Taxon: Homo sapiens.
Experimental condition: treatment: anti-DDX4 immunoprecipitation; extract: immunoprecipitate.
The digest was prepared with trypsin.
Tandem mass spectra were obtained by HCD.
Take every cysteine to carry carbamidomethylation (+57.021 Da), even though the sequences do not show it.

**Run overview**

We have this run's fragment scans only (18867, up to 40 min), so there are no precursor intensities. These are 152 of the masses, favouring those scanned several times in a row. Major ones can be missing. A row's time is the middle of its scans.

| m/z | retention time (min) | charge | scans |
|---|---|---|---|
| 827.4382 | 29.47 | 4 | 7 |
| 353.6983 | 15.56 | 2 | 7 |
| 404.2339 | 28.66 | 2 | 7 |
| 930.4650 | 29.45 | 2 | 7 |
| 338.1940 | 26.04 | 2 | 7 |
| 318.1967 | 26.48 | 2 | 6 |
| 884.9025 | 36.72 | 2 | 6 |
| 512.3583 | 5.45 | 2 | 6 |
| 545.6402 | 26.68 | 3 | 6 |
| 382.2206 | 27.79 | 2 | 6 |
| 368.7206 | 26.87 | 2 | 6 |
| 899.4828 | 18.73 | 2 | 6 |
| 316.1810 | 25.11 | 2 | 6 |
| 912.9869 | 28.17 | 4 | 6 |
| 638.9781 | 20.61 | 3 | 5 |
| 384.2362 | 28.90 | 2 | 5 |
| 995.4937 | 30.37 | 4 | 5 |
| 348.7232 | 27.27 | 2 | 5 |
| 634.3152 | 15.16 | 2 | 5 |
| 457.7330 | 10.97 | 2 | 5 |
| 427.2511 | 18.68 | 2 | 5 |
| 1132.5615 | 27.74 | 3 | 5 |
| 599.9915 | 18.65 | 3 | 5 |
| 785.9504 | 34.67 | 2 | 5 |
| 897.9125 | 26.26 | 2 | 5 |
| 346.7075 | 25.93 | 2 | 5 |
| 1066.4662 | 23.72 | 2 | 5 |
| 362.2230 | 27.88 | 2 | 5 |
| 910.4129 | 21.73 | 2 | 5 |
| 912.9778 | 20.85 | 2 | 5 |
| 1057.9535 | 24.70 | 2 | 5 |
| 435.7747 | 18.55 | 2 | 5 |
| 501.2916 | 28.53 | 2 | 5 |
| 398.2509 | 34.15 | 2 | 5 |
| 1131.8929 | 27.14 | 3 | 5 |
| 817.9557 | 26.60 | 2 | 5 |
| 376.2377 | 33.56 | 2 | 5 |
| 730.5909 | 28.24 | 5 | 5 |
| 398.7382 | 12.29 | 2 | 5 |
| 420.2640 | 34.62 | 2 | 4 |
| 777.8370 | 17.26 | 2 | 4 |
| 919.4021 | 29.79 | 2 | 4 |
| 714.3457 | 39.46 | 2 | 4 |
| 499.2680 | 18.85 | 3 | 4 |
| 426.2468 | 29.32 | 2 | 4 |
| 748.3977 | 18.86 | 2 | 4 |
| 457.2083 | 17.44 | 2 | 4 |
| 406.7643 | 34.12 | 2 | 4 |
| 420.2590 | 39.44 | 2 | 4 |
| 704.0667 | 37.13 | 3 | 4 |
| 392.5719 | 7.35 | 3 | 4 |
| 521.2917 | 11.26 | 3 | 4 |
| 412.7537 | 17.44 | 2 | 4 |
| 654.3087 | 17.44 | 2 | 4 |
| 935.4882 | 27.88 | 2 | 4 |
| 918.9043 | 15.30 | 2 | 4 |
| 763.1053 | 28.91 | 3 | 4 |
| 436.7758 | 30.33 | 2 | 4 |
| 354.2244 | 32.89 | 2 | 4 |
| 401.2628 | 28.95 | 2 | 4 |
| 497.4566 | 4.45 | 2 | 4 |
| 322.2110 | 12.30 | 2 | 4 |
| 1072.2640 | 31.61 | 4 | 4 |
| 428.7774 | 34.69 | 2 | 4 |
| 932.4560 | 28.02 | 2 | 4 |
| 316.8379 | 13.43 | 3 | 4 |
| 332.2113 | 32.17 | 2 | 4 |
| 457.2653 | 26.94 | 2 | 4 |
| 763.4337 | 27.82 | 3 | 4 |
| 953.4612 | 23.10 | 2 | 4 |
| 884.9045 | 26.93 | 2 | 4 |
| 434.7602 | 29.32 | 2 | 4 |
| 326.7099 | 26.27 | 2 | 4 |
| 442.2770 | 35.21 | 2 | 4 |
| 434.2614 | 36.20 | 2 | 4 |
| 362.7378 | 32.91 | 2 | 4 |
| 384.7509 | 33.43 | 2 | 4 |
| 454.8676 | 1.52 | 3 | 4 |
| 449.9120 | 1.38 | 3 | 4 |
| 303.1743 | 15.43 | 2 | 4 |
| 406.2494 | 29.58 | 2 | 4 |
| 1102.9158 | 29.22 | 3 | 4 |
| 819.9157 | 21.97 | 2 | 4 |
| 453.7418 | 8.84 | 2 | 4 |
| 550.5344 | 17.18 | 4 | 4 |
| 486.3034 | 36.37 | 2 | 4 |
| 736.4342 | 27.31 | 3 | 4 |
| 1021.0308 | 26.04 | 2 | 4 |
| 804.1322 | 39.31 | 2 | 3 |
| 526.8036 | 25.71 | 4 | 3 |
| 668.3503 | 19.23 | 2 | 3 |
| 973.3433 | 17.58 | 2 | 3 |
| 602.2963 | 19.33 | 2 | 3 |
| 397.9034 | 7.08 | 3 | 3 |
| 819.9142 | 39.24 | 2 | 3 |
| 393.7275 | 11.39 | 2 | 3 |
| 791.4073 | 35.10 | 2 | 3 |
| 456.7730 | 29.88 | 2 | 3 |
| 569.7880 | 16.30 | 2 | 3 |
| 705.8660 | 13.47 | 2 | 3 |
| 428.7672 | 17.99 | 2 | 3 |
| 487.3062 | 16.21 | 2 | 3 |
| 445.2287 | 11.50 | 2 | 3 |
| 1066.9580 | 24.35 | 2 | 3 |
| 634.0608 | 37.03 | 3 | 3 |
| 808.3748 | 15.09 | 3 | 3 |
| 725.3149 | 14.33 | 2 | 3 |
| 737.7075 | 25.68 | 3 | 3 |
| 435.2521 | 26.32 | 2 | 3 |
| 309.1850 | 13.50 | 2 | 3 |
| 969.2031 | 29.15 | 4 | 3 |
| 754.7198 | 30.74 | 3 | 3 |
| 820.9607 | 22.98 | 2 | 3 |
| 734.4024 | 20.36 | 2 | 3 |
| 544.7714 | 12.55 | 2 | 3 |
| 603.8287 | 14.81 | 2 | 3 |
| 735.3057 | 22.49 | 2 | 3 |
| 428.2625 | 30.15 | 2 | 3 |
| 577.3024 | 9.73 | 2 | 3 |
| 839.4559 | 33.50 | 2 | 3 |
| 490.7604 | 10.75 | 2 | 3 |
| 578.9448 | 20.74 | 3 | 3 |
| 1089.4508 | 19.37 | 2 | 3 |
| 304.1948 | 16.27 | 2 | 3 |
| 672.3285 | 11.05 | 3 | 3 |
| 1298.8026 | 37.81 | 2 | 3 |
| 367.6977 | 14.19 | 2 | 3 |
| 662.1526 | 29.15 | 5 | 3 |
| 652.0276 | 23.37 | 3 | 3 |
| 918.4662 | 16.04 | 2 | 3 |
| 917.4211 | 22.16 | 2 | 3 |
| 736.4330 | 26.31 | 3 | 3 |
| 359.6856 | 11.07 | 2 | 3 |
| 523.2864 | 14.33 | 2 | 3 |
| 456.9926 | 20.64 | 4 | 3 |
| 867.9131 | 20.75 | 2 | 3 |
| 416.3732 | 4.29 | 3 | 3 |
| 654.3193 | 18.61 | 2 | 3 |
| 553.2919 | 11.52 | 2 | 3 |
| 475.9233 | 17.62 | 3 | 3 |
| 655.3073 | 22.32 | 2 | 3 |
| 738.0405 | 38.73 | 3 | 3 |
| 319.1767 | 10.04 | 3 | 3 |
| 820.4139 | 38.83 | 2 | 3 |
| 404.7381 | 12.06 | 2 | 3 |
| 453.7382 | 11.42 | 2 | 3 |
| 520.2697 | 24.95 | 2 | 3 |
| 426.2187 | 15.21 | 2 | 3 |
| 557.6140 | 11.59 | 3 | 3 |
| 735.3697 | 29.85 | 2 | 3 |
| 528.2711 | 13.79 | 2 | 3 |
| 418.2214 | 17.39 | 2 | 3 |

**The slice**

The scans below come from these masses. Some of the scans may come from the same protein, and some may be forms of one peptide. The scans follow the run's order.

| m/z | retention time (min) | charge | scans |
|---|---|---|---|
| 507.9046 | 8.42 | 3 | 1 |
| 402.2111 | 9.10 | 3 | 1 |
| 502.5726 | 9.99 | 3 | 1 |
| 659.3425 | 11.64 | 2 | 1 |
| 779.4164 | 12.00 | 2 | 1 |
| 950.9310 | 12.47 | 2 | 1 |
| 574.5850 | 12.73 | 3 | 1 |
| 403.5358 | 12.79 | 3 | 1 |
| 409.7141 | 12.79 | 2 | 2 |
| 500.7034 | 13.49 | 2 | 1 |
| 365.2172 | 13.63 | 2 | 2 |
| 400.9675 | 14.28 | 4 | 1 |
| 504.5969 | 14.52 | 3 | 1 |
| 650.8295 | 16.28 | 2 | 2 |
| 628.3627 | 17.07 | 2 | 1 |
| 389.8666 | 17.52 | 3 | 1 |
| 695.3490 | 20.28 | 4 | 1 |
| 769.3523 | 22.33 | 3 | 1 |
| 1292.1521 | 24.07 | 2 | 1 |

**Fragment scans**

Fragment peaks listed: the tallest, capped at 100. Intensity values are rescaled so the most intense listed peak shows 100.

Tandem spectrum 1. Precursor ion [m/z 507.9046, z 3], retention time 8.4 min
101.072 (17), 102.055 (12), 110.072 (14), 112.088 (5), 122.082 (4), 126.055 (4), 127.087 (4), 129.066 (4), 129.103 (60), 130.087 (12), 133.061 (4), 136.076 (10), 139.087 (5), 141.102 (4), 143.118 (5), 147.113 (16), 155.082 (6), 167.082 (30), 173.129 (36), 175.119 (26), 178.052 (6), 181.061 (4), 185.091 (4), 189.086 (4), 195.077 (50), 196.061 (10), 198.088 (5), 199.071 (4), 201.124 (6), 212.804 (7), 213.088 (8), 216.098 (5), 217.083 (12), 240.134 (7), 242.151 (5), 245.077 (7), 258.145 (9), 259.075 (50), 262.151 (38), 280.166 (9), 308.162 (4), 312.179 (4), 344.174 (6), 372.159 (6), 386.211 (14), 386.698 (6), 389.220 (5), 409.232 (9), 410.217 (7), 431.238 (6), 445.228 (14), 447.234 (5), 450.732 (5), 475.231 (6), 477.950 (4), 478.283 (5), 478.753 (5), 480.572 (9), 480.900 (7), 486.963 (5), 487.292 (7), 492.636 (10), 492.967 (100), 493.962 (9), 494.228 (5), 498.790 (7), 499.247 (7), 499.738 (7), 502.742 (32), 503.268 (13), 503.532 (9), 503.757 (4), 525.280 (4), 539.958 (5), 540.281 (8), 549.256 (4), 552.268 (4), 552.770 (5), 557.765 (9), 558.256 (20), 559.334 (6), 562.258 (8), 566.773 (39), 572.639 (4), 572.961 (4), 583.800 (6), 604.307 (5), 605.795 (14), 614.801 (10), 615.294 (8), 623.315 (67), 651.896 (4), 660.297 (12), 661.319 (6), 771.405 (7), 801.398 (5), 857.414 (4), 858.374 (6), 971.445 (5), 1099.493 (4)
Fragment assignments: 147.113 -> y1, 389.220 -> y3, 604.307 -> y5, 445.228 -> y7++, 502.742 -> y8++, 566.773 -> y9++, 623.315 -> y10++, 129.103 -> y1-H2O, 130.087 -> y1-NH3, 258.145 -> y2-NH3, 494.228 -> y8-NH3++, 557.765 -> y9-H2O++, 558.256 -> y9-NH3++, 614.801 -> y10-NH3++, 213.088 -> b2-CH4SO, 259.075 -> b2-H2O, 372.159 -> b3-H2O, 102.055 -> a1, 101.072 -> immonium Q, 112.088 -> immonium R-NH3
Interpretation: EM(ox)LQDRESQNQK [0.99]

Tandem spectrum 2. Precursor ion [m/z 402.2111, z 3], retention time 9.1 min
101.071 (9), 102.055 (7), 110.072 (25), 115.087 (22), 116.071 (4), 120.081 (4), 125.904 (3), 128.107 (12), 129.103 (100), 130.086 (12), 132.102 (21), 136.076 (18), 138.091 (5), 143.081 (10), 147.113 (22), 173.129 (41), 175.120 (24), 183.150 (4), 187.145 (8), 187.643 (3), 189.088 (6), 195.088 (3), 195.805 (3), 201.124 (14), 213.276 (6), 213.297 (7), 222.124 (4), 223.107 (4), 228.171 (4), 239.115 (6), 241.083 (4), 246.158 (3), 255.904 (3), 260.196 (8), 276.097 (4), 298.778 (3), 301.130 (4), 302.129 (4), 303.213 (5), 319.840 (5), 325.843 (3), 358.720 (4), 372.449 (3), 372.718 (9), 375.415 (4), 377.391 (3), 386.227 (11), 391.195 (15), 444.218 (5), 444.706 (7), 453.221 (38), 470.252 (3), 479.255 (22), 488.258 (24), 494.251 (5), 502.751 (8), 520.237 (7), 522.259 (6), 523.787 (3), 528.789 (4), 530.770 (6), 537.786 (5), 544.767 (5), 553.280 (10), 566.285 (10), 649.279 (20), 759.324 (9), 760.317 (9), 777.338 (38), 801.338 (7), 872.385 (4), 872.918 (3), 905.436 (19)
Fragment assignments: 175.120 -> y1, 391.195 -> y3, 520.237 -> y4, 649.279 -> y5, 777.338 -> y6, 905.436 -> y7, 453.221 -> y7++, 502.751 -> y8++, 553.280 -> y9++, 201.124 -> b2, 759.324 -> y6-H2O, 760.317 -> y6-NH3, 444.218 -> y7-H2O++, 444.706 -> y7-NH3++, 544.767 -> y9-NH3++, 173.129 -> a2, 101.071 -> immonium Q, 102.055 -> immonium E
Interpretation: VTVKQEETDR [0.99]

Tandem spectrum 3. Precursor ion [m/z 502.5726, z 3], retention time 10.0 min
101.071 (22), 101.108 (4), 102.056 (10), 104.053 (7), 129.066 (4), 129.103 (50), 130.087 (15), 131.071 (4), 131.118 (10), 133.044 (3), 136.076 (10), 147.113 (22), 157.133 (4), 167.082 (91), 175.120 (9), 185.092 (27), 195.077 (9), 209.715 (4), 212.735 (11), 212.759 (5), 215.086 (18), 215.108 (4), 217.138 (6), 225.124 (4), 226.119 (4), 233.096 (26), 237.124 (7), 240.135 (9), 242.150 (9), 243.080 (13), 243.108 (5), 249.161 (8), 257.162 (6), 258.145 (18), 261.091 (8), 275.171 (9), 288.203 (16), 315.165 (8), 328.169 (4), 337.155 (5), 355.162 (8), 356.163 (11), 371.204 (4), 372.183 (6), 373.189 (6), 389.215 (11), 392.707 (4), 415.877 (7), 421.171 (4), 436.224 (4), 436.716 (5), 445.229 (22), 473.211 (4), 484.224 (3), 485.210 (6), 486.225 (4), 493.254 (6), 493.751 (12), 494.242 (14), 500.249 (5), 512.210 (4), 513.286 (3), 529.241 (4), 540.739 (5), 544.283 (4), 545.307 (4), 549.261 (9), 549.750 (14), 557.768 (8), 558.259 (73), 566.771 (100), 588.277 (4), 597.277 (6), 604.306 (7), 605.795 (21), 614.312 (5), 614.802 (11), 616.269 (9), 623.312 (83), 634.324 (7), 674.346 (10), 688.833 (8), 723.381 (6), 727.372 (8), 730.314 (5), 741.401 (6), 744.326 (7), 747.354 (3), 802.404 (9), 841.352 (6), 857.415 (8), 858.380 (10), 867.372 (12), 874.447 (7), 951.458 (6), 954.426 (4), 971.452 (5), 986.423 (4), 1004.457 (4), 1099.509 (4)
Compared with scan 1, the neutral mass is about 16.00 Da lighter. Recurring here: scan 1's y1, y3, y5, y7++, y9++ and y10++.
Fragment assignments: 147.113 -> y1, 275.171 -> y2, 389.215 -> y3, 604.306 -> y5, 445.229 -> y7++, 566.771 -> y9++, 623.312 -> y10++, 415.877 -> y10+++, 688.833 -> y11++, 261.091 -> b2, 616.269 -> b10++, 129.103 -> y1-H2O, 130.087 -> y1-NH3, 257.162 -> y2-H2O, 258.145 -> y2-NH3, 371.204 -> y3-H2O, 500.249 -> y4-NH3, 436.224 -> y7-H2O++, 436.716 -> y7-NH3++, 557.768 -> y9-H2O++, 558.259 -> y9-NH3++, 614.312 -> y10-H2O++, 614.802 -> y10-NH3++, 243.080 -> b2-H2O, 356.163 -> b3-H2O, 484.224 -> b4-H2O, 485.210 -> b4-NH3, 102.056 -> a1, 233.096 -> a2, 242.150 -> internal LQ, 243.108 -> internal QN, 373.189 -> internal MLQ, 529.241 -> internal QDRE, 101.071 -> immonium Q, 101.108 -> immonium K, 104.053 -> immonium M
Interpretation: EMLQDRESQNQK [0.99]

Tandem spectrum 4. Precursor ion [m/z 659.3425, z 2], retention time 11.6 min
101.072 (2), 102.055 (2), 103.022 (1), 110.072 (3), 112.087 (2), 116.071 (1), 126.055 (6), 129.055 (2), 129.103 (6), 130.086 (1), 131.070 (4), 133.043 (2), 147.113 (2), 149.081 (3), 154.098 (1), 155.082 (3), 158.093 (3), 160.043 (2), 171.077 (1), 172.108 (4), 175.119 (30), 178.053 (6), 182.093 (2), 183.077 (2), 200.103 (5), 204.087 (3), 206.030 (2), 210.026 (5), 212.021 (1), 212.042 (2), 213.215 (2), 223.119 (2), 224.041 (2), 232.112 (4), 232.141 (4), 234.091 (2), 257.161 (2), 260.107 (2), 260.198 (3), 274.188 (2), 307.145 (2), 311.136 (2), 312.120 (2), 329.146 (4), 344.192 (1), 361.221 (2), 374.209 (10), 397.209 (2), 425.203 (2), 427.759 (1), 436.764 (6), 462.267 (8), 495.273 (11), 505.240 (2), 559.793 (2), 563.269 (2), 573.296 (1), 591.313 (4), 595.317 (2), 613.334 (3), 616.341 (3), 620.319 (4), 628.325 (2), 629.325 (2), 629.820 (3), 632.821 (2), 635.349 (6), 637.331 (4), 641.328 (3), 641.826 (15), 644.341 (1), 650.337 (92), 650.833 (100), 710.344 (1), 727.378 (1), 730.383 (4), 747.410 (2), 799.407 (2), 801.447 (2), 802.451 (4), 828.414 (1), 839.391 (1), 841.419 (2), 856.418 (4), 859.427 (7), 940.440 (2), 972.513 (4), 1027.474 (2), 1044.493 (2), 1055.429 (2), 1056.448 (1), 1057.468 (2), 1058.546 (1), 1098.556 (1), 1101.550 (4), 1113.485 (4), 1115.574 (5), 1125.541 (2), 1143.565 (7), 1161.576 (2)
Fragment assignments: 175.119 -> y1, 274.188 -> y2, 361.221 -> y3, 462.267 -> y4, 591.313 -> y5, 747.410 -> y6, 374.209 -> y6++, 495.273 -> y8++, 559.793 -> y9++, 595.317 -> y10++, 200.103 -> b2, 329.146 -> b3, 727.378 -> b6, 856.418 -> b7, 1044.493 -> b9, 1143.565 -> b10, 158.093 -> y1-NH3, 257.161 -> y2-NH3, 344.192 -> y3-NH3, 573.296 -> y5-H2O, 730.383 -> y6-NH3, 859.427 -> y7-NH3, 972.513 -> y8-NH3, 1101.550 -> y9-NH3, 182.093 -> b2-H2O, 183.077 -> b2-NH3, 311.136 -> b3-H2O, 312.120 -> b3-NH3, 425.203 -> b4-NH3, 710.344 -> b6-NH3, 839.391 -> b7-NH3, 940.440 -> b8-NH3, 1027.474 -> b9-NH3, 101.072 -> a1, 172.108 -> a2, 1115.574 -> a10, 650.337 -> precursor-H2O++, 650.833 -> precursor-NH3++, 102.055 -> immonium E, 112.087 -> immonium R-NH3
Interpretation: QAEIERETSVR [0.99]

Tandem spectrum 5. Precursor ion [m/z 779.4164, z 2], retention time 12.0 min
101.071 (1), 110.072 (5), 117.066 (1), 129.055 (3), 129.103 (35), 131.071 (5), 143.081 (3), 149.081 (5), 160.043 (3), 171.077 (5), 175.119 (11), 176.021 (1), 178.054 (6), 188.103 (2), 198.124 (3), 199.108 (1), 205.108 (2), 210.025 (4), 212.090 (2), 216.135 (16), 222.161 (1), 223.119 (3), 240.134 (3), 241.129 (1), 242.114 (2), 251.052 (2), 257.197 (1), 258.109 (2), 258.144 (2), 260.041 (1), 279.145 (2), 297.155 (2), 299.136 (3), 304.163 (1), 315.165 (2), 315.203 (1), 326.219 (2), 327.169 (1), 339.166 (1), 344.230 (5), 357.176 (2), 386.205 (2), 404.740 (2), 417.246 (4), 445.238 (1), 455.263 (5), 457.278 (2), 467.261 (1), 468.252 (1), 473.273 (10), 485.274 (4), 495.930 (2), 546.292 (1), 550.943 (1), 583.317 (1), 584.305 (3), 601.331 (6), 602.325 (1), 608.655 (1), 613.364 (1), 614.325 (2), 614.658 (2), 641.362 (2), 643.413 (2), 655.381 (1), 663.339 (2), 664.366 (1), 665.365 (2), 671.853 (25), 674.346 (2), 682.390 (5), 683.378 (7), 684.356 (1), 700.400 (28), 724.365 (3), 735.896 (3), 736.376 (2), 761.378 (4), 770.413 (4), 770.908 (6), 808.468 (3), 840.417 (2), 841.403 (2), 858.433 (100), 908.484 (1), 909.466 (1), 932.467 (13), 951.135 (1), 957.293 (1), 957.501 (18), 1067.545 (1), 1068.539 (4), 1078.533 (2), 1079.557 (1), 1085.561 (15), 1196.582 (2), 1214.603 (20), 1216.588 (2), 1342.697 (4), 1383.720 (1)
Fragment assignments: 175.119 -> y1, 304.163 -> y2, 417.246 -> y3, 546.292 -> y4, 674.346 -> y6, 761.378 -> y7, 858.433 -> y8, 957.501 -> y9, 1085.561 -> y10, 1214.603 -> y11, 1342.697 -> y12, 671.853 -> y12++, 735.896 -> y13++, 216.135 -> b2, 344.230 -> b3, 473.273 -> b4, 601.331 -> b5, 700.400 -> b6, 1383.720 -> b13, 840.417 -> y8-H2O, 841.403 -> y8-NH3, 1067.545 -> y10-H2O, 1068.539 -> y10-NH3, 1196.582 -> y11-H2O, 663.339 -> y12-NH3++, 198.124 -> b2-H2O, 199.108 -> b2-NH3, 326.219 -> b3-H2O, 455.263 -> b4-H2O, 583.317 -> b5-H2O, 584.305 -> b5-NH3, 682.390 -> b6-H2O, 683.378 -> b6-NH3, 770.413 -> precursor-H2O++, 770.908 -> precursor-NH3++, 240.134 -> internal KE-H2O, 242.114 -> internal PSG, 257.197 -> internal KK, 258.109 -> internal EQ, 258.144 -> internal KE, 339.166 -> internal EQV-H2O, 357.176 -> internal EQV, 386.205 -> internal KEQ, 485.274 -> internal KEQV, 101.071 -> immonium Q
Interpretation: SKKEQVPSGAELER [0.99]

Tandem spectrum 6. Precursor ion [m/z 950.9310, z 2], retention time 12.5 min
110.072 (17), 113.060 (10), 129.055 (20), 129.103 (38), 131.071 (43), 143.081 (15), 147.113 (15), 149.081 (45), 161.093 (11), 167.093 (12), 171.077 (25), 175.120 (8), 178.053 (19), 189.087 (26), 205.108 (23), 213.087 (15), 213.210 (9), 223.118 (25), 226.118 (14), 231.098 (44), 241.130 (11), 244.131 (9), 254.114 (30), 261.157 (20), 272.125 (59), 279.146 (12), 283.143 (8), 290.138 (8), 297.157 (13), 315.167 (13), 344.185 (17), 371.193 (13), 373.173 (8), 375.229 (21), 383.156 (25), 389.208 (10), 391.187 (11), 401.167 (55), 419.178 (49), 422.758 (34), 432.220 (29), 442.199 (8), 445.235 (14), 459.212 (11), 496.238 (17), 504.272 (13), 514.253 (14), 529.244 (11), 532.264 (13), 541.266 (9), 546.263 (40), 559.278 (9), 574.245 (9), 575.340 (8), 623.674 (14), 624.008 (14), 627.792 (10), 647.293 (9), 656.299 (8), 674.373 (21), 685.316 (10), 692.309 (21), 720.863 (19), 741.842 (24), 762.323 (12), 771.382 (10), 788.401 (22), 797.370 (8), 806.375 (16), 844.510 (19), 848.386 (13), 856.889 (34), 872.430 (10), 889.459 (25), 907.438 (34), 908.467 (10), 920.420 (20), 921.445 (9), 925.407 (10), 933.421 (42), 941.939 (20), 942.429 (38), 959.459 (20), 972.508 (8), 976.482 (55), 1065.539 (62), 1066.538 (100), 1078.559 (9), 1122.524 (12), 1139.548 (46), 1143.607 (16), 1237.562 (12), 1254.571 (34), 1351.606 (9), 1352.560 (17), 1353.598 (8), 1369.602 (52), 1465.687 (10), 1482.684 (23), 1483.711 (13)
Fragment assignments: 147.113 -> y1, 261.157 -> y2, 432.220 -> y4, 546.263 -> y5, 788.401 -> y7, 889.459 -> y8, 445.235 -> y8++, 976.482 -> y9, 1139.548 -> y10, 1254.571 -> y11, 627.792 -> y11++, 1369.602 -> y12, 1482.684 -> y13, 741.842 -> y13++, 806.375 -> y14++, 856.889 -> y15++, 189.087 -> b2, 290.138 -> b3, 419.178 -> b4, 532.264 -> b5, 647.293 -> b6, 762.323 -> b7, 129.103 -> y1-H2O, 244.131 -> y2-NH3, 529.244 -> y5-NH3, 771.382 -> y7-NH3, 872.430 -> y8-NH3, 959.459 -> y9-NH3, 1122.524 -> y10-NH3, 1237.562 -> y11-NH3, 1351.606 -> y12-H2O, 1352.560 -> y12-NH3, 797.370 -> y14-H2O++, 848.386 -> y15-NH3++, 171.077 -> b2-H2O, 272.125 -> b3-H2O, 401.167 -> b4-H2O, 514.253 -> b5-H2O, 161.093 -> a2, 941.939 -> precursor-H2O++, 942.429 -> precursor-NH3++, 213.087 -> internal TE-H2O, 231.098 -> internal TE, 344.185 -> internal TEL, 459.212 -> internal TELD
Interpretation: STTELDDYSTNKNGNNK [0.99]

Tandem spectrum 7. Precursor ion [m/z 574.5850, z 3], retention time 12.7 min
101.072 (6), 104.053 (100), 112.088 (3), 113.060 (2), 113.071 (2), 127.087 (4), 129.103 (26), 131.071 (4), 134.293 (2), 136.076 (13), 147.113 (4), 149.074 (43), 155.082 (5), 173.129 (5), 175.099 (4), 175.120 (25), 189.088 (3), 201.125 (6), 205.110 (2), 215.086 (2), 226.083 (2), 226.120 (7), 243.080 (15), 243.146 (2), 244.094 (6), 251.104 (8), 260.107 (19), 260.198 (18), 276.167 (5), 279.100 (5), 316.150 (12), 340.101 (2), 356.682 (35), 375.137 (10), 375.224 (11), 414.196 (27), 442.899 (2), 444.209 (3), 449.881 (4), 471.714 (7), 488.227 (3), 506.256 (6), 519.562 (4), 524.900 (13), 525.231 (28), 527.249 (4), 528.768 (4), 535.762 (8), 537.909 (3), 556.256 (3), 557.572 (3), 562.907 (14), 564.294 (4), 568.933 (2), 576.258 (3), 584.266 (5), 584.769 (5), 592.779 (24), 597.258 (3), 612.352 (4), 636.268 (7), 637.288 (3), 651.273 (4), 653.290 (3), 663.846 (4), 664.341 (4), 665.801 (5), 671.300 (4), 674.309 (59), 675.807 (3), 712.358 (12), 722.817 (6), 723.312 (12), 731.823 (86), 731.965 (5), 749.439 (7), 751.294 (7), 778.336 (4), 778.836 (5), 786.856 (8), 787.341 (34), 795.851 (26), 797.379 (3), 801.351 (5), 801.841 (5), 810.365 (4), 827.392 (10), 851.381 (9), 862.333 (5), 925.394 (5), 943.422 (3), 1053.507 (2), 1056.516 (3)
Fragment assignments: 175.120 -> y1, 712.358 -> y5, 356.682 -> y5++, 827.392 -> y6, 414.196 -> y6++, 471.714 -> y7++, 535.762 -> y8++, 592.779 -> y9++, 674.309 -> y10++, 731.823 -> y11++, 795.851 -> y12++, 260.107 -> b2, 375.137 -> b3, 564.294 -> y4-NH3, 810.365 -> y6-NH3, 925.394 -> y7-NH3, 527.249 -> y8-NH3++, 584.266 -> y9-NH3++, 665.801 -> y10-NH3++, 722.817 -> y11-H2O++, 723.312 -> y11-NH3++, 786.856 -> y12-H2O++, 787.341 -> y12-NH3++, 243.080 -> b2-NH3, 243.146 -> internal NK, 244.094 -> internal QD, 251.104 -> internal SY, 279.100 -> internal DY, 101.072 -> immonium Q, 104.053 -> immonium M, 112.088 -> immonium R-NH3, 136.076 -> immonium Y, 584.769 -> y9-NH3++ iso1
Interpretation: MQDYNKDDMSYRR [0.99]

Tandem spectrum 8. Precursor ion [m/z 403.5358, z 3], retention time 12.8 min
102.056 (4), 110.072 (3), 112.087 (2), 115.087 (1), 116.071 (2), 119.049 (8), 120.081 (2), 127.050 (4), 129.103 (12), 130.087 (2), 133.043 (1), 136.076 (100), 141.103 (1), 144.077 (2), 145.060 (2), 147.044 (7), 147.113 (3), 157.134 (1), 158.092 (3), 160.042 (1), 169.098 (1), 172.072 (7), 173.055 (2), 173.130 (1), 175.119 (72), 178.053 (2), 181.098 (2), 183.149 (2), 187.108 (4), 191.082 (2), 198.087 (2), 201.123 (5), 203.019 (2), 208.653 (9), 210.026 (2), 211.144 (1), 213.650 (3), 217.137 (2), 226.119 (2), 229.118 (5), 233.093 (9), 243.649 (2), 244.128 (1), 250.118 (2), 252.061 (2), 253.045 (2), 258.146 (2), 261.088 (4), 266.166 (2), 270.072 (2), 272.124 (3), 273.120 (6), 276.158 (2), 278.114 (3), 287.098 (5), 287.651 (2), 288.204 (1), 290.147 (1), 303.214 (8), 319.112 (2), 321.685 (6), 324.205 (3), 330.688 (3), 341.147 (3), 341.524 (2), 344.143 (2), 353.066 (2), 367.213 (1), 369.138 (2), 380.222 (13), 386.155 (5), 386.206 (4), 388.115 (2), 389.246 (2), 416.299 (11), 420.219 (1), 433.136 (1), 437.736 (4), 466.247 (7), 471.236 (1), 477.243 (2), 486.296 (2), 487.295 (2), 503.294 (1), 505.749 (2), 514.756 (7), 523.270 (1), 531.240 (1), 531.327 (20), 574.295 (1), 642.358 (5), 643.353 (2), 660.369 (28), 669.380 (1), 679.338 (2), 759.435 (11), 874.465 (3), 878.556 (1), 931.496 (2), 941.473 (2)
Fragment assignments: 175.119 -> y1, 303.214 -> y2, 416.299 -> y3, 208.653 -> y3++, 531.327 -> y4, 266.166 -> y4++, 660.369 -> y5, 330.688 -> y5++, 759.435 -> y6, 380.222 -> y6++, 874.465 -> y7, 437.736 -> y7++, 466.247 -> y8++, 523.270 -> y9++, 278.114 -> b2, 158.092 -> y1-NH3, 642.358 -> y5-H2O, 321.685 -> y5-H2O++, 514.756 -> y9-NH3++, 261.088 -> b2-NH3, 433.136 -> b4-NH3, 250.118 -> a2, 144.077 -> internal NG-CO, 145.060 -> internal GD-CO, 172.072 -> internal NG, 173.055 -> internal GD, 201.123 -> internal VE-CO, 229.118 -> internal VE, 272.124 -> internal GDV, 287.098 -> internal NGD, 344.143 -> internal DVE, 102.056 -> immonium E, 112.087 -> immonium R-NH3, 136.076 -> immonium Y
Interpretation: YNGDVEDIKR [0.99]

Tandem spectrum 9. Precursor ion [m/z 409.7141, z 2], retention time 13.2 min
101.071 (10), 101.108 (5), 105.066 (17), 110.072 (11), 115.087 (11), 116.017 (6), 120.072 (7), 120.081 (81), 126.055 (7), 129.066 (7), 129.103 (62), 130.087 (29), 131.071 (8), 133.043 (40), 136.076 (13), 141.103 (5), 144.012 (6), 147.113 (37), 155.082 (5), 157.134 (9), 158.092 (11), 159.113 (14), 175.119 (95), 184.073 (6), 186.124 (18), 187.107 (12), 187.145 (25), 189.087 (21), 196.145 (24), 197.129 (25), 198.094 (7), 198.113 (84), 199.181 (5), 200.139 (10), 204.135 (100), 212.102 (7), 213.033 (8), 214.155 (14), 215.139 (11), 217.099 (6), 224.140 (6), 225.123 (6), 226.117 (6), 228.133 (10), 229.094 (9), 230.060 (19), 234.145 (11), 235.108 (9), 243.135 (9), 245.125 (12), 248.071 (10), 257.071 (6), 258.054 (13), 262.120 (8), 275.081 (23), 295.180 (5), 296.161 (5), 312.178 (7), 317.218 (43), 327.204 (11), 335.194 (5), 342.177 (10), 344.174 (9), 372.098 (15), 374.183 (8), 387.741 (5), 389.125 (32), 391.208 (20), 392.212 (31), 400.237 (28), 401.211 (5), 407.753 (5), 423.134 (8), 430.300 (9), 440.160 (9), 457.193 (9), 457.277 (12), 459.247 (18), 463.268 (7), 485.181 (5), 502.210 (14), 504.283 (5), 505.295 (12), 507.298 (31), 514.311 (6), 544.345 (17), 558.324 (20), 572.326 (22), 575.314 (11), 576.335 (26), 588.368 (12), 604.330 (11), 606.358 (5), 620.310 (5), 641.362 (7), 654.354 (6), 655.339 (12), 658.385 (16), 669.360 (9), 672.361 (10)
Fragment assignments: 147.113 -> y1, 204.135 -> y2, 317.218 -> y3, 430.300 -> y4, 544.345 -> y5, 658.385 -> y6, 275.081 -> b2, 389.125 -> b3, 502.210 -> b4, 129.103 -> y1-H2O, 130.087 -> y1-NH3, 186.124 -> y2-H2O, 187.107 -> y2-NH3, 641.362 -> y6-NH3, 257.071 -> b2-H2O, 258.054 -> b2-NH3, 372.098 -> b3-NH3, 485.181 -> b4-NH3, 133.043 -> a1, 342.177 -> internal NNI, 101.108 -> immonium K
Interpretation: CNNILGK [0.99]

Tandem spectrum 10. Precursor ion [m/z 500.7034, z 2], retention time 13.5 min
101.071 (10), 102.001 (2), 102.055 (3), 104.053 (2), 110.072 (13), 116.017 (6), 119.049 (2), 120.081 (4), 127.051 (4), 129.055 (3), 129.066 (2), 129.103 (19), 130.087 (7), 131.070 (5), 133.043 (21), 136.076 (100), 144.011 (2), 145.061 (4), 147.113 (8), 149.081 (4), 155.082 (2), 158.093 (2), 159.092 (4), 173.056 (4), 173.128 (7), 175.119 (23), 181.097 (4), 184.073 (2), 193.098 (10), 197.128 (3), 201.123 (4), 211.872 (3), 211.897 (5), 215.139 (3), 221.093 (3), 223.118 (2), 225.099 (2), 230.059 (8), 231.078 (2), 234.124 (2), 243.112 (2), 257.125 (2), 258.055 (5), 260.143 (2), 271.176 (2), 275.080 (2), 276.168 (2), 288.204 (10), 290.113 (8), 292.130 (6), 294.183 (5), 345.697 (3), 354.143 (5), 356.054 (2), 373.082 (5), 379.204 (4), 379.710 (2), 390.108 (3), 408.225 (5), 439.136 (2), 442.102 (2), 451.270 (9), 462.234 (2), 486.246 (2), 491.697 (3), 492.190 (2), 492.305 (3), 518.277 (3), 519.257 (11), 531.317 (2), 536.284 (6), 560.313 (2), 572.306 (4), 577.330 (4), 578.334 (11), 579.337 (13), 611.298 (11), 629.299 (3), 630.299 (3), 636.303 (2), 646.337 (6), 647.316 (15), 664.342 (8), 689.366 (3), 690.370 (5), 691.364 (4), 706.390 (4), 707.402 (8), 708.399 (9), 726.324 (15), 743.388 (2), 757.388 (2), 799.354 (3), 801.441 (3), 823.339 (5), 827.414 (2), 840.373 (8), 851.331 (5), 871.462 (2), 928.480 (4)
Fragment assignments: 175.119 -> y1, 288.204 -> y2, 451.270 -> y3, 611.298 -> y4, 726.324 -> y5, 840.373 -> y6, 275.080 -> b2, 390.108 -> b3, 158.093 -> y1-NH3, 271.176 -> y2-NH3, 823.339 -> y6-NH3, 258.055 -> b2-NH3, 373.082 -> b3-NH3, 133.043 -> a1, 491.697 -> precursor-H2O++, 492.190 -> precursor-NH3++, 136.076 -> immonium Y
Interpretation: CNDCYLR [0.99]

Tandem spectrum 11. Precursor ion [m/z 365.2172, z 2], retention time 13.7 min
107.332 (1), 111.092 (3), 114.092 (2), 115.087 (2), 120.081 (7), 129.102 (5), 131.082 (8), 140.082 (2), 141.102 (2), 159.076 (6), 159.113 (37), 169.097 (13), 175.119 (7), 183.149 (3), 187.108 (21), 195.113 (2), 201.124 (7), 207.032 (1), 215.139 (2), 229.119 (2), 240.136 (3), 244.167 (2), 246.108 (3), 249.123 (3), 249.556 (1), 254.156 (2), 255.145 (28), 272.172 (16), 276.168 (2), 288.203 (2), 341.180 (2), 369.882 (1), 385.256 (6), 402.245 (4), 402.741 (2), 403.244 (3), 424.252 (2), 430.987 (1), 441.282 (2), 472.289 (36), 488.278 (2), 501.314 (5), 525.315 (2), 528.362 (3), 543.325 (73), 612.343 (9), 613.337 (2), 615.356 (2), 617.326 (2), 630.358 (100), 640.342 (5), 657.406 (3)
Fragment assignments: 175.119 -> y1, 272.172 -> y2, 385.256 -> y3, 472.289 -> y4, 543.325 -> y5, 630.358 -> y6, 187.108 -> b2, 255.145 -> y2-NH3, 525.315 -> y5-H2O, 612.343 -> y6-H2O, 613.337 -> y6-NH3, 169.097 -> b2-H2O, 240.136 -> b3-H2O, 159.113 -> a2, 131.082 -> internal SA-CO, 159.076 -> internal SA, 201.124 -> internal SL, 246.108 -> internal SAS
Interpretation: VSASLPR [0.99]

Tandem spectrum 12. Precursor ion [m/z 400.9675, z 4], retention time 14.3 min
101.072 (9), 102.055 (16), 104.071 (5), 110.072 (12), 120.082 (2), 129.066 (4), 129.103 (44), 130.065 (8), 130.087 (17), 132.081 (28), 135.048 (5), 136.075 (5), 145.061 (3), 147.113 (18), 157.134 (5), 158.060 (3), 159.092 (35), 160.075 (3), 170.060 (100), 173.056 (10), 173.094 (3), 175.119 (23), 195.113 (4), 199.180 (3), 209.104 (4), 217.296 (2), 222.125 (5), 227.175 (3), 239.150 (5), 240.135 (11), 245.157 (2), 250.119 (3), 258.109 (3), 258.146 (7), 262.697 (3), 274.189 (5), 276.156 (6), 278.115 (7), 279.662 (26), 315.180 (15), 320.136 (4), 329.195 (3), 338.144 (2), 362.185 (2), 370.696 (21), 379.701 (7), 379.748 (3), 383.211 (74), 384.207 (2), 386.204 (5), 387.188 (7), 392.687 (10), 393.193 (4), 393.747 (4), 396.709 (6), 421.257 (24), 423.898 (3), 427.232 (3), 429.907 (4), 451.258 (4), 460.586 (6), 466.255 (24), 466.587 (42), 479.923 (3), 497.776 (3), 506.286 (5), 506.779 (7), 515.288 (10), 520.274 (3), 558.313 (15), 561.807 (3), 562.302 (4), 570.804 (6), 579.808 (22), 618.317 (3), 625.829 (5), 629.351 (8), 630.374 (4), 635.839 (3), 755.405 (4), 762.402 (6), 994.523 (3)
Fragment assignments: 147.113 -> y1, 276.156 -> y2, 630.374 -> y5, 393.747 -> y6++, 451.258 -> y7++, 515.288 -> y8++, 579.808 -> y9++, 222.125 -> b3++, 362.185 -> b8+++, 129.103 -> y1-H2O, 130.087 -> y1-NH3, 258.146 -> y2-H2O, 386.204 -> y3-H2O, 387.188 -> y3-NH3, 506.286 -> y8-H2O++, 506.779 -> y8-NH3++, 570.804 -> y9-H2O++, 396.709 -> precursor-NH3++++, 101.072 -> immonium Q, 102.055 -> immonium E, 159.092 -> immonium W
Interpretation: WQKEQDRLLQEK [0.99]

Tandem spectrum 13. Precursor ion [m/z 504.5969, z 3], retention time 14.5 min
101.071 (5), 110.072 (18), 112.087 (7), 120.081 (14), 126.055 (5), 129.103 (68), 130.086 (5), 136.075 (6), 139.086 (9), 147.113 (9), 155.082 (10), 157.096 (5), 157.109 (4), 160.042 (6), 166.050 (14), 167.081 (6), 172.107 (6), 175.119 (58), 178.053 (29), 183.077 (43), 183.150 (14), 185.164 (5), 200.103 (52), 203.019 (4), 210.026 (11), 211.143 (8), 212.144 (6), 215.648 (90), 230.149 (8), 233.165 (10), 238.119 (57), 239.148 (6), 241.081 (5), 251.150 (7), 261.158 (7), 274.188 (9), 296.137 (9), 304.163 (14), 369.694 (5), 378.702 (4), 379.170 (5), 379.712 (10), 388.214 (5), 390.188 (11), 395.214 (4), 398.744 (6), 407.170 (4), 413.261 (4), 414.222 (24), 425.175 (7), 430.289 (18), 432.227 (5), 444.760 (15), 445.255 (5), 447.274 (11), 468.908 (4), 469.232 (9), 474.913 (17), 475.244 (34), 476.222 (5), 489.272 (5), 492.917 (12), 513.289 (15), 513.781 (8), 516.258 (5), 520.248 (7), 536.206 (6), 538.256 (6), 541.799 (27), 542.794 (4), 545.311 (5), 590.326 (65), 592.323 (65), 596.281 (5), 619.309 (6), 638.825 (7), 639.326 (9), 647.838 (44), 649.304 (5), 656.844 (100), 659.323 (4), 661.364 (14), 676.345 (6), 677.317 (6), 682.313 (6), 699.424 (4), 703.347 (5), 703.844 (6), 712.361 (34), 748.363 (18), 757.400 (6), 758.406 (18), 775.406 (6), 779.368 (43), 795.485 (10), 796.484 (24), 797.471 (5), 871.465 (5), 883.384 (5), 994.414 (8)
Fragment assignments: 175.119 -> y1, 430.289 -> y3, 215.648 -> y3++, 545.311 -> y4, 388.214 -> y6++, 444.760 -> y7++, 513.289 -> y8++, 541.799 -> y9++, 592.323 -> y10++, 395.214 -> y10+++, 656.844 -> y11++, 200.103 -> b2, 157.109 -> y1-H2O, 413.261 -> y3-NH3, 758.406 -> y6-NH3, 647.838 -> y11-H2O++, 712.361 -> y12-NH3++, 183.077 -> b2-NH3, 172.107 -> a2, 251.150 -> internal HL, 296.137 -> internal TGH, 101.071 -> immonium Q, 110.072 -> immonium H, 112.087 -> immonium R-NH3
Interpretation: AQETGHLVMDVRR [0.99]

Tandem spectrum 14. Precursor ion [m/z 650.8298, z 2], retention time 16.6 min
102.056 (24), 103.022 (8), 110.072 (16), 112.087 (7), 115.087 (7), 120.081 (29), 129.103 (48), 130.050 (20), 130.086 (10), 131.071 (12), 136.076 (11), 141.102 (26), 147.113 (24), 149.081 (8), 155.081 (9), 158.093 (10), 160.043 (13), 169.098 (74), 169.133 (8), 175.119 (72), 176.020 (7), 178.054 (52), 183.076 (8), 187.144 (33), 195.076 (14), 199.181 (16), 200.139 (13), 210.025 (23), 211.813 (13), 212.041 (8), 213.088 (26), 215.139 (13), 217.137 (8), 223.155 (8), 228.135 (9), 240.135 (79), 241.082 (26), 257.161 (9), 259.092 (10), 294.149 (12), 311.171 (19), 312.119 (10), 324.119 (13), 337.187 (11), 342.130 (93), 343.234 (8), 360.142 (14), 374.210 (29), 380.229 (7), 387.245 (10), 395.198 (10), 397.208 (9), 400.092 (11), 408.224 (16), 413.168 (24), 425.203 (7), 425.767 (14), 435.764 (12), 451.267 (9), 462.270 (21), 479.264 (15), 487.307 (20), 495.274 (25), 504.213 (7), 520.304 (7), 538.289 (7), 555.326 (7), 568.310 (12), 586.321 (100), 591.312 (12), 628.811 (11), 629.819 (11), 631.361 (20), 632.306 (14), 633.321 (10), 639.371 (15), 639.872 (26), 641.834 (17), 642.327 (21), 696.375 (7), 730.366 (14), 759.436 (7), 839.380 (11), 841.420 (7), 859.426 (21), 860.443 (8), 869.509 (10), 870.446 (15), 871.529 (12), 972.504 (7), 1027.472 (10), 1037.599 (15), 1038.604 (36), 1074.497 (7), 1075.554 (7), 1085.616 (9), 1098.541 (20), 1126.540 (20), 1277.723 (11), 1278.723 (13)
Compared with scan 4, the neutral mass is about 17.03 Da lighter. The peaks in common include that scan's y1, y4, y5, y6++ and y8++. Moved by the same mass: that scan's b2 to 183.076, b3 to 312.119, b9 to 1027.472, b10 to 1126.540.
Fragment assignments: 175.119 -> y1, 462.270 -> y4, 591.312 -> y5, 374.210 -> y6++, 495.274 -> y8++, 183.076 -> b2, 312.119 -> b3, 425.203 -> b4, 1027.472 -> b9, 1126.540 -> b10, 158.093 -> y1-NH3, 257.161 -> y2-NH3, 859.426 -> y7-NH3, 972.504 -> y8-NH3, 155.081 -> a2, 397.208 -> a4, 1098.541 -> a10, 102.056 -> immonium E, 112.087 -> immonium R-NH3
Interpretation: (pyro)-QAEIERETSVR [0.99]

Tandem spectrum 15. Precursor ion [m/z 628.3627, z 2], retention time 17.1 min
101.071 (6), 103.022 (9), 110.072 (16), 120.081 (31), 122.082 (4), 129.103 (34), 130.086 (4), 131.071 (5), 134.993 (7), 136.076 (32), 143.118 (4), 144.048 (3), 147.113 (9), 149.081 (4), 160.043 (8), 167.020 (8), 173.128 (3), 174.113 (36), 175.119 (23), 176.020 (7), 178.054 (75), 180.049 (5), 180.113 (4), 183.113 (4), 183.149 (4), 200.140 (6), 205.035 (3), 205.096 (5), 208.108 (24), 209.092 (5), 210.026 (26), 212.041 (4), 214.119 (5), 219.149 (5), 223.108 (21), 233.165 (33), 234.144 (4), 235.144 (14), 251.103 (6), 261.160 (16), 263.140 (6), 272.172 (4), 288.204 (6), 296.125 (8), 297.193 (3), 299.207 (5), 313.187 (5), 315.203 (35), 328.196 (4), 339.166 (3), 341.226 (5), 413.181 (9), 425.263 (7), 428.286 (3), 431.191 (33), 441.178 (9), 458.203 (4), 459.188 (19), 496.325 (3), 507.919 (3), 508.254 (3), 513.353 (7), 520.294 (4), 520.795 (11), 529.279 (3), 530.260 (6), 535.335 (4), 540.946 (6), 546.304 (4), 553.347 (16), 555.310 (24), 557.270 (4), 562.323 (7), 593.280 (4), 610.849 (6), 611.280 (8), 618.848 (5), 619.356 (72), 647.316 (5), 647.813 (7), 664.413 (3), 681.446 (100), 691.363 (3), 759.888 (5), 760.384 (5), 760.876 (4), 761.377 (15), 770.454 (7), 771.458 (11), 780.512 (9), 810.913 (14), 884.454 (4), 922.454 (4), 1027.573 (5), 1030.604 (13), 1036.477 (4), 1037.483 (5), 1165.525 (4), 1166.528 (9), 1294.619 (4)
Fragment assignments: 147.113 -> y1, 513.353 -> y4, 681.446 -> y6, 341.226 -> y6++, 780.512 -> y7, 1030.604 -> y9, 555.310 -> b10++, 129.103 -> y1-H2O, 130.086 -> y1-NH3, 496.325 -> y4-NH3, 664.413 -> y6-NH3, 208.108 -> b2-H2O, 209.092 -> b2-NH3, 296.125 -> b3-NH3, 458.203 -> b4-H2O, 459.188 -> b4-NH3, 557.270 -> b5-H2O, 546.304 -> b10-H2O++, 101.071 -> a1, 619.356 -> precursor-H2O++, 535.335 -> internal PAPLR, 136.076 -> immonium Y
Interpretation: QPSYVPAPLRK [0.98]
Apparently also in the isolation window: IFVGGIKEDTEEHHLR, charge 3, m/z 627.33; its peaks: 175.119 -> y1, 261.160 -> b2, 288.204 -> y2, 425.263 -> y3, 562.323 -> y4, 691.363 -> y5, 1165.525 -> y9

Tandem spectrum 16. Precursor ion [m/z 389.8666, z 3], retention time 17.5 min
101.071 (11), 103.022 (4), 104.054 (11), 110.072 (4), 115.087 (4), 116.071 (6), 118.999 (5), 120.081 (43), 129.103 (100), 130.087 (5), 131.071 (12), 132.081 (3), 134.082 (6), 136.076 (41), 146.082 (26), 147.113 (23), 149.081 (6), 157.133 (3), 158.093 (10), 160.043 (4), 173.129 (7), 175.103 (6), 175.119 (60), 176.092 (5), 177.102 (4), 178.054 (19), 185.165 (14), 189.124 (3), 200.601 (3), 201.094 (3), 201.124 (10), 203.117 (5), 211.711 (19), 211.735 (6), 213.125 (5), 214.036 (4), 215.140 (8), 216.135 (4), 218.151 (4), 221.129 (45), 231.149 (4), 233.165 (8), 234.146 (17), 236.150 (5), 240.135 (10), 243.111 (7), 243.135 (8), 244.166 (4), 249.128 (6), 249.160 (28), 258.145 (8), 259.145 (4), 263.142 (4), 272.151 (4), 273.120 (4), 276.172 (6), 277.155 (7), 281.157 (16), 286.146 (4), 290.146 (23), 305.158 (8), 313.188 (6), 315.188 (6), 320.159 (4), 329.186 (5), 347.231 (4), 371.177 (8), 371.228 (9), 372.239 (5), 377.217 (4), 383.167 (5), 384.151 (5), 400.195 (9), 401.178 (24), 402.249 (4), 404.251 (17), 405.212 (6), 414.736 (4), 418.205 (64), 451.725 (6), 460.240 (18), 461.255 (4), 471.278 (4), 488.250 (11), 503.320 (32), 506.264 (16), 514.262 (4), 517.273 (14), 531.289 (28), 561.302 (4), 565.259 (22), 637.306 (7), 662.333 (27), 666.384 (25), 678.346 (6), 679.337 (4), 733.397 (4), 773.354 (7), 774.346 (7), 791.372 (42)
Fragment assignments: 175.119 -> y1, 290.146 -> y2, 418.205 -> y3, 531.289 -> y4, 662.333 -> y5, 791.372 -> y6, 460.240 -> y7++, 249.128 -> b2, 377.217 -> b3, 506.264 -> b4, 637.306 -> b5, 158.093 -> y1-NH3, 273.120 -> y2-NH3, 400.195 -> y3-H2O, 401.178 -> y3-NH3, 200.601 -> y3-H2O++, 201.094 -> y3-NH3++, 514.262 -> y4-NH3, 773.354 -> y6-H2O, 774.346 -> y6-NH3, 451.725 -> y7-NH3++, 488.250 -> b4-H2O, 221.129 -> a2, 405.212 -> internal FKE, 101.071 -> immonium Q, 104.054 -> immonium M, 120.081 -> immonium F
Interpretation: TFKEMLQDR [0.99]

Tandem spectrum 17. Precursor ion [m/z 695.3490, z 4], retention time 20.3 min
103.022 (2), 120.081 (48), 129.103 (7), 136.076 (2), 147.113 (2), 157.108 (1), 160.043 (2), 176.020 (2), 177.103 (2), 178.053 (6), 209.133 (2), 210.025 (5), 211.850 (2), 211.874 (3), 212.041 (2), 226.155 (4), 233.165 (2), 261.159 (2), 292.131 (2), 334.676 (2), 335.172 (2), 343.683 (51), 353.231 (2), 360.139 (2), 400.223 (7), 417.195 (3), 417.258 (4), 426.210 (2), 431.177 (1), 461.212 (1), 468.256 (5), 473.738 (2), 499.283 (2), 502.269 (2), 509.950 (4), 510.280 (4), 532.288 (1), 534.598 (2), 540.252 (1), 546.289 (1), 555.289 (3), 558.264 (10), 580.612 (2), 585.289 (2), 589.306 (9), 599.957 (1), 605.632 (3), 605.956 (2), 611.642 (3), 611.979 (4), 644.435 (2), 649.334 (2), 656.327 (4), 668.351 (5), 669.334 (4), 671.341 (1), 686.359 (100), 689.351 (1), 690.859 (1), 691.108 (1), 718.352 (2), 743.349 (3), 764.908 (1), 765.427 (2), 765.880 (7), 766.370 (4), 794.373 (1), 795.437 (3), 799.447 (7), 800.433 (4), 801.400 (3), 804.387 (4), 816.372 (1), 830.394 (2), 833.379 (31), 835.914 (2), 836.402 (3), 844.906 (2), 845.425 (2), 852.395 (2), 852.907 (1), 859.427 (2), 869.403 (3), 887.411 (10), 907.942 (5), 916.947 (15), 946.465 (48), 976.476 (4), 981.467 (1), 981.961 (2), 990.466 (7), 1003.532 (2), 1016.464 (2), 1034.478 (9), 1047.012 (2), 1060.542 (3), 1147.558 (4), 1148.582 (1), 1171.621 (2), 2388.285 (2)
Fragment assignments: 147.113 -> y1, 261.159 -> y2, 417.258 -> y3, 209.133 -> y3++, 532.288 -> y4, 589.306 -> y5, 686.359 -> y6, 343.683 -> y6++, 799.447 -> y7, 400.223 -> y7++, 1003.532 -> y9, 502.269 -> y9++, 689.351 -> y13++, 804.387 -> y15++, 611.642 -> y17+++, 649.334 -> y18+++, 656.327 -> y24++++, 353.231 -> b3, 468.256 -> b4, 555.289 -> b5, 718.352 -> b6, 833.379 -> b7, 417.195 -> b7++, 946.465 -> b8, 473.738 -> b8++, 1171.621 -> b10, 765.880 -> b13++, 801.400 -> b14++, 534.598 -> b14+++, 844.906 -> b15++, 916.947 -> b17++, 990.466 -> b18++, 1047.012 -> b19++, 129.103 -> y1-H2O, 668.351 -> y6-H2O, 669.334 -> y6-NH3, 334.676 -> y6-H2O++, 335.172 -> y6-NH3++, 859.427 -> y16-H2O++, 1147.558 -> y21-NH3++, 835.914 -> b15-H2O++, 836.402 -> b15-NH3++, 907.942 -> b17-H2O++, 981.467 -> b18-H2O++, 981.961 -> b18-NH3++, 226.155 -> internal PK, 292.131 -> internal SGF, 360.139 -> internal TEE, 426.210 -> internal PGDR, 431.177 -> internal TEEA, 540.252 -> internal PGDRN, 585.289 -> internal PKTEE, 120.081 -> immonium F, 136.076 -> immonium Y, 611.979 -> y17+++ iso1
Interpretation: RPVDSYDIPKTEEASSGFLPGDRNK [0.99]

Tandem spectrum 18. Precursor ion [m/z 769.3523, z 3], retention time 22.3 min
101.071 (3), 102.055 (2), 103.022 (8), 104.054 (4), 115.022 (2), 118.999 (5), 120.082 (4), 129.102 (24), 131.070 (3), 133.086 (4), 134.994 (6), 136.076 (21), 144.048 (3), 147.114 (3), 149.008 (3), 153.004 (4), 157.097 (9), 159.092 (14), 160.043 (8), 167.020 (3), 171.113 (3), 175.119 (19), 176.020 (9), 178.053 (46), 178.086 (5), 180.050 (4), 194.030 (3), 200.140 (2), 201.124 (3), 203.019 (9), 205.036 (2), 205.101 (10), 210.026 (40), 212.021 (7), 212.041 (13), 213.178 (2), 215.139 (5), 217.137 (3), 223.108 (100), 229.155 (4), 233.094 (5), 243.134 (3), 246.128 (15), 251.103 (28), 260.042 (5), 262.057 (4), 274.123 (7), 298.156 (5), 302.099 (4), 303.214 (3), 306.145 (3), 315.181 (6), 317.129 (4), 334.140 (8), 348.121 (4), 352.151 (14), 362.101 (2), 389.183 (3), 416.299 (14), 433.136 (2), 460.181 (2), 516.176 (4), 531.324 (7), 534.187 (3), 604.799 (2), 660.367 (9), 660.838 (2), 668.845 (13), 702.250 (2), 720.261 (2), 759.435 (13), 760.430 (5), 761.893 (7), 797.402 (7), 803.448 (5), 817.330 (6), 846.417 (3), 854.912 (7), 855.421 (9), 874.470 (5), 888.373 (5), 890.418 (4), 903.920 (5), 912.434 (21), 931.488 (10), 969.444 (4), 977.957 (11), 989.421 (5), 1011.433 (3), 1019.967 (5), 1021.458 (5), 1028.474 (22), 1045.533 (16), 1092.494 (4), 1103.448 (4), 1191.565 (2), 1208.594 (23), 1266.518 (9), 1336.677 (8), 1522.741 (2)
Against scan 8, the neutral mass is about 1097.45 Da heavier. The peaks in common include scan 8's y1, y2, y3, y4, y5, y6 and y7.
Fragment assignments: 175.119 -> y1, 303.214 -> y2, 416.299 -> y3, 531.324 -> y4, 660.367 -> y5, 759.435 -> y6, 874.470 -> y7, 931.488 -> y8, 1045.533 -> y9, 1208.594 -> y10, 604.799 -> y10++, 1336.677 -> y11, 668.845 -> y11++, 1522.741 -> y12, 761.893 -> y12++, 797.402 -> y13++, 854.912 -> y14++, 912.434 -> y15++, 977.957 -> y16++, 1028.474 -> y17++, 251.103 -> b2, 352.151 -> b3, 888.373 -> b15++, 200.140 -> y3-NH3++, 1191.565 -> y10-NH3, 846.417 -> y14-NH3++, 903.920 -> y15-NH3++, 969.444 -> y16-NH3++, 1019.967 -> y17-NH3++, 233.094 -> b2-H2O, 334.140 -> b3-H2O, 223.108 -> a2, 302.099 -> internal DDA, 315.181 -> internal WK, 348.121 -> internal TMD, 362.101 -> internal MDD, 433.136 -> internal MDDA, 102.055 -> immonium E, 104.054 -> immonium M, 136.076 -> immonium Y, 159.092 -> immonium W, 855.421 -> y14++ iso1
Interpretation: SYTMDDAWKYNGDVEDIKR [0.99]

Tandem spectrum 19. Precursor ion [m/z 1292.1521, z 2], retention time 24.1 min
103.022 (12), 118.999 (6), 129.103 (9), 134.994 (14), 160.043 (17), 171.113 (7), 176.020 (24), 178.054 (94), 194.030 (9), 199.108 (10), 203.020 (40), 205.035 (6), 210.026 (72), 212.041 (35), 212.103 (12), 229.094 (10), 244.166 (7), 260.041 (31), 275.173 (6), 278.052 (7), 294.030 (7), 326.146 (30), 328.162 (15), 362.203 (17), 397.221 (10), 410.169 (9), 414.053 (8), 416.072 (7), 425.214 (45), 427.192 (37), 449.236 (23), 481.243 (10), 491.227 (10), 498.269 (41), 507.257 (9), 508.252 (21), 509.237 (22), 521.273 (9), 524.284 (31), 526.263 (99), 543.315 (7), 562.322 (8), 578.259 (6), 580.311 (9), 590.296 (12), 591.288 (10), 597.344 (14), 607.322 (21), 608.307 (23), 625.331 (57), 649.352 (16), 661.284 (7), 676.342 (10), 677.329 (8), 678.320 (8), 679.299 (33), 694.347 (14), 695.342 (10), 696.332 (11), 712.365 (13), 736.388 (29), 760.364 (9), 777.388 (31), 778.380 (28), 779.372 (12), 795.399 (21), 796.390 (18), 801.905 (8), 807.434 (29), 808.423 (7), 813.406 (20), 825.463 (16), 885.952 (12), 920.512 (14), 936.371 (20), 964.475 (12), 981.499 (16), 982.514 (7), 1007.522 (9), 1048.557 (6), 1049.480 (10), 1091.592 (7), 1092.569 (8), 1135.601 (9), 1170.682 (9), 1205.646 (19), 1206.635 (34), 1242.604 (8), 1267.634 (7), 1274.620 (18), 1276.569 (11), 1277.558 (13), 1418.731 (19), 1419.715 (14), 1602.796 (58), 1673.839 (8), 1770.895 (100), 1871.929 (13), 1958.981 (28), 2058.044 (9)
Fragment assignments: 275.173 -> y2, 362.203 -> y3, 449.236 -> y4, 562.322 -> y5, 649.352 -> y6, 736.388 -> y7, 807.434 -> y8, 920.512 -> y9, 1048.557 -> y10, 1135.601 -> y11, 1206.635 -> y12, 1418.731 -> y14, 1602.796 -> y16, 801.905 -> y16++, 1673.839 -> y17, 1770.895 -> y18, 885.952 -> y18++, 1871.929 -> y19, 1958.981 -> y20, 2058.044 -> y21, 199.108 -> b2, 427.192 -> b4, 526.263 -> b5, 625.331 -> b6, 712.365 -> b7, 813.406 -> b8, 981.499 -> b10, 129.103 -> y1-H2O, 410.169 -> b4-NH3, 508.252 -> b5-H2O, 509.237 -> b5-NH3, 607.322 -> b6-H2O, 608.307 -> b6-NH3, 694.347 -> b7-H2O, 695.342 -> b7-NH3, 795.399 -> b8-H2O, 796.390 -> b8-NH3, 964.475 -> b10-NH3, 171.113 -> a2, 498.269 -> a5, 212.103 -> internal PN, 229.094 -> internal NN, 326.146 -> internal PNN, 328.162 -> internal NNV, 425.214 -> internal PNNV, 524.284 -> internal PNNVV
Interpretation: TPNNVVSTPAPSPDASQLASSLSSQK [0.99]

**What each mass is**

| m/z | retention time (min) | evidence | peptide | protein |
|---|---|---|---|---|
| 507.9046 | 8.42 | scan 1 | EM(ox)LQDRESQNQK | LMO7 |
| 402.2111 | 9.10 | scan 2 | VTVKQEETDR | LMO7 |
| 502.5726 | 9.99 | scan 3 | EMLQDRESQNQK | LMO7 |
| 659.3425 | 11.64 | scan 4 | QAEIERETSVR | LMO7 |
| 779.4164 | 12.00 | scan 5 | SKKEQVPSGAELER | LMO7 |
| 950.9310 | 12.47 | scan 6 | STTELDDYSTNKNGNNK | LMO7 |
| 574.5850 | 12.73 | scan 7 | MQDYNKDDMSYRR | LMO7 |
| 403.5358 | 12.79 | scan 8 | YNGDVEDIKR | LMO7 |
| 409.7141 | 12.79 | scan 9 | CNNILGK | LMO7 |
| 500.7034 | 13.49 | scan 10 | CNDCYLR | LMO7 |
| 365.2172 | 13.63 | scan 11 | VSASLPR | LMO7 |
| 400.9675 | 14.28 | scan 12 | WQKEQDRLLQEK | LMO7 |
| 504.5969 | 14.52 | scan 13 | AQETGHLVMDVRR | LMO7 |
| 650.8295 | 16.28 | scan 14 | (pyro)-QAEIERETSVR | LMO7 |
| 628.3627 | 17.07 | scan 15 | QPSYVPAPLRK | LMO7 |
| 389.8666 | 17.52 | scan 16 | TFKEMLQDR | LMO7 |
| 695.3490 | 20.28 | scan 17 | RPVDSYDIPKTEEASSGFLPGDRNK | LMO7 |
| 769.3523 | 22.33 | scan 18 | SYTMDDAWKYNGDVEDIKR | LMO7 |
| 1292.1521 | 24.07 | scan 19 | TPNNVVSTPAPSPDASQLASSLSSQK | LMO7 |

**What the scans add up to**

- Scans 1, 2, 3, 4, 5, 6, 7, 8, 9, 10, 11, 12, 13, 14, 15, 16, 17, 18 and 19: 17 peptides of LIM domain only protein 7 (LMO7, Q8WWI1). These scans cover residues 155-164, 286-298, 320-330, 780-794, 892-898, 930-974, 1111-1123, 1237-1248, 1380-1390, 1396-1420, 1423-1439, 1454-1467, 1617-1623 and 1668-1674 of its 1683 residues.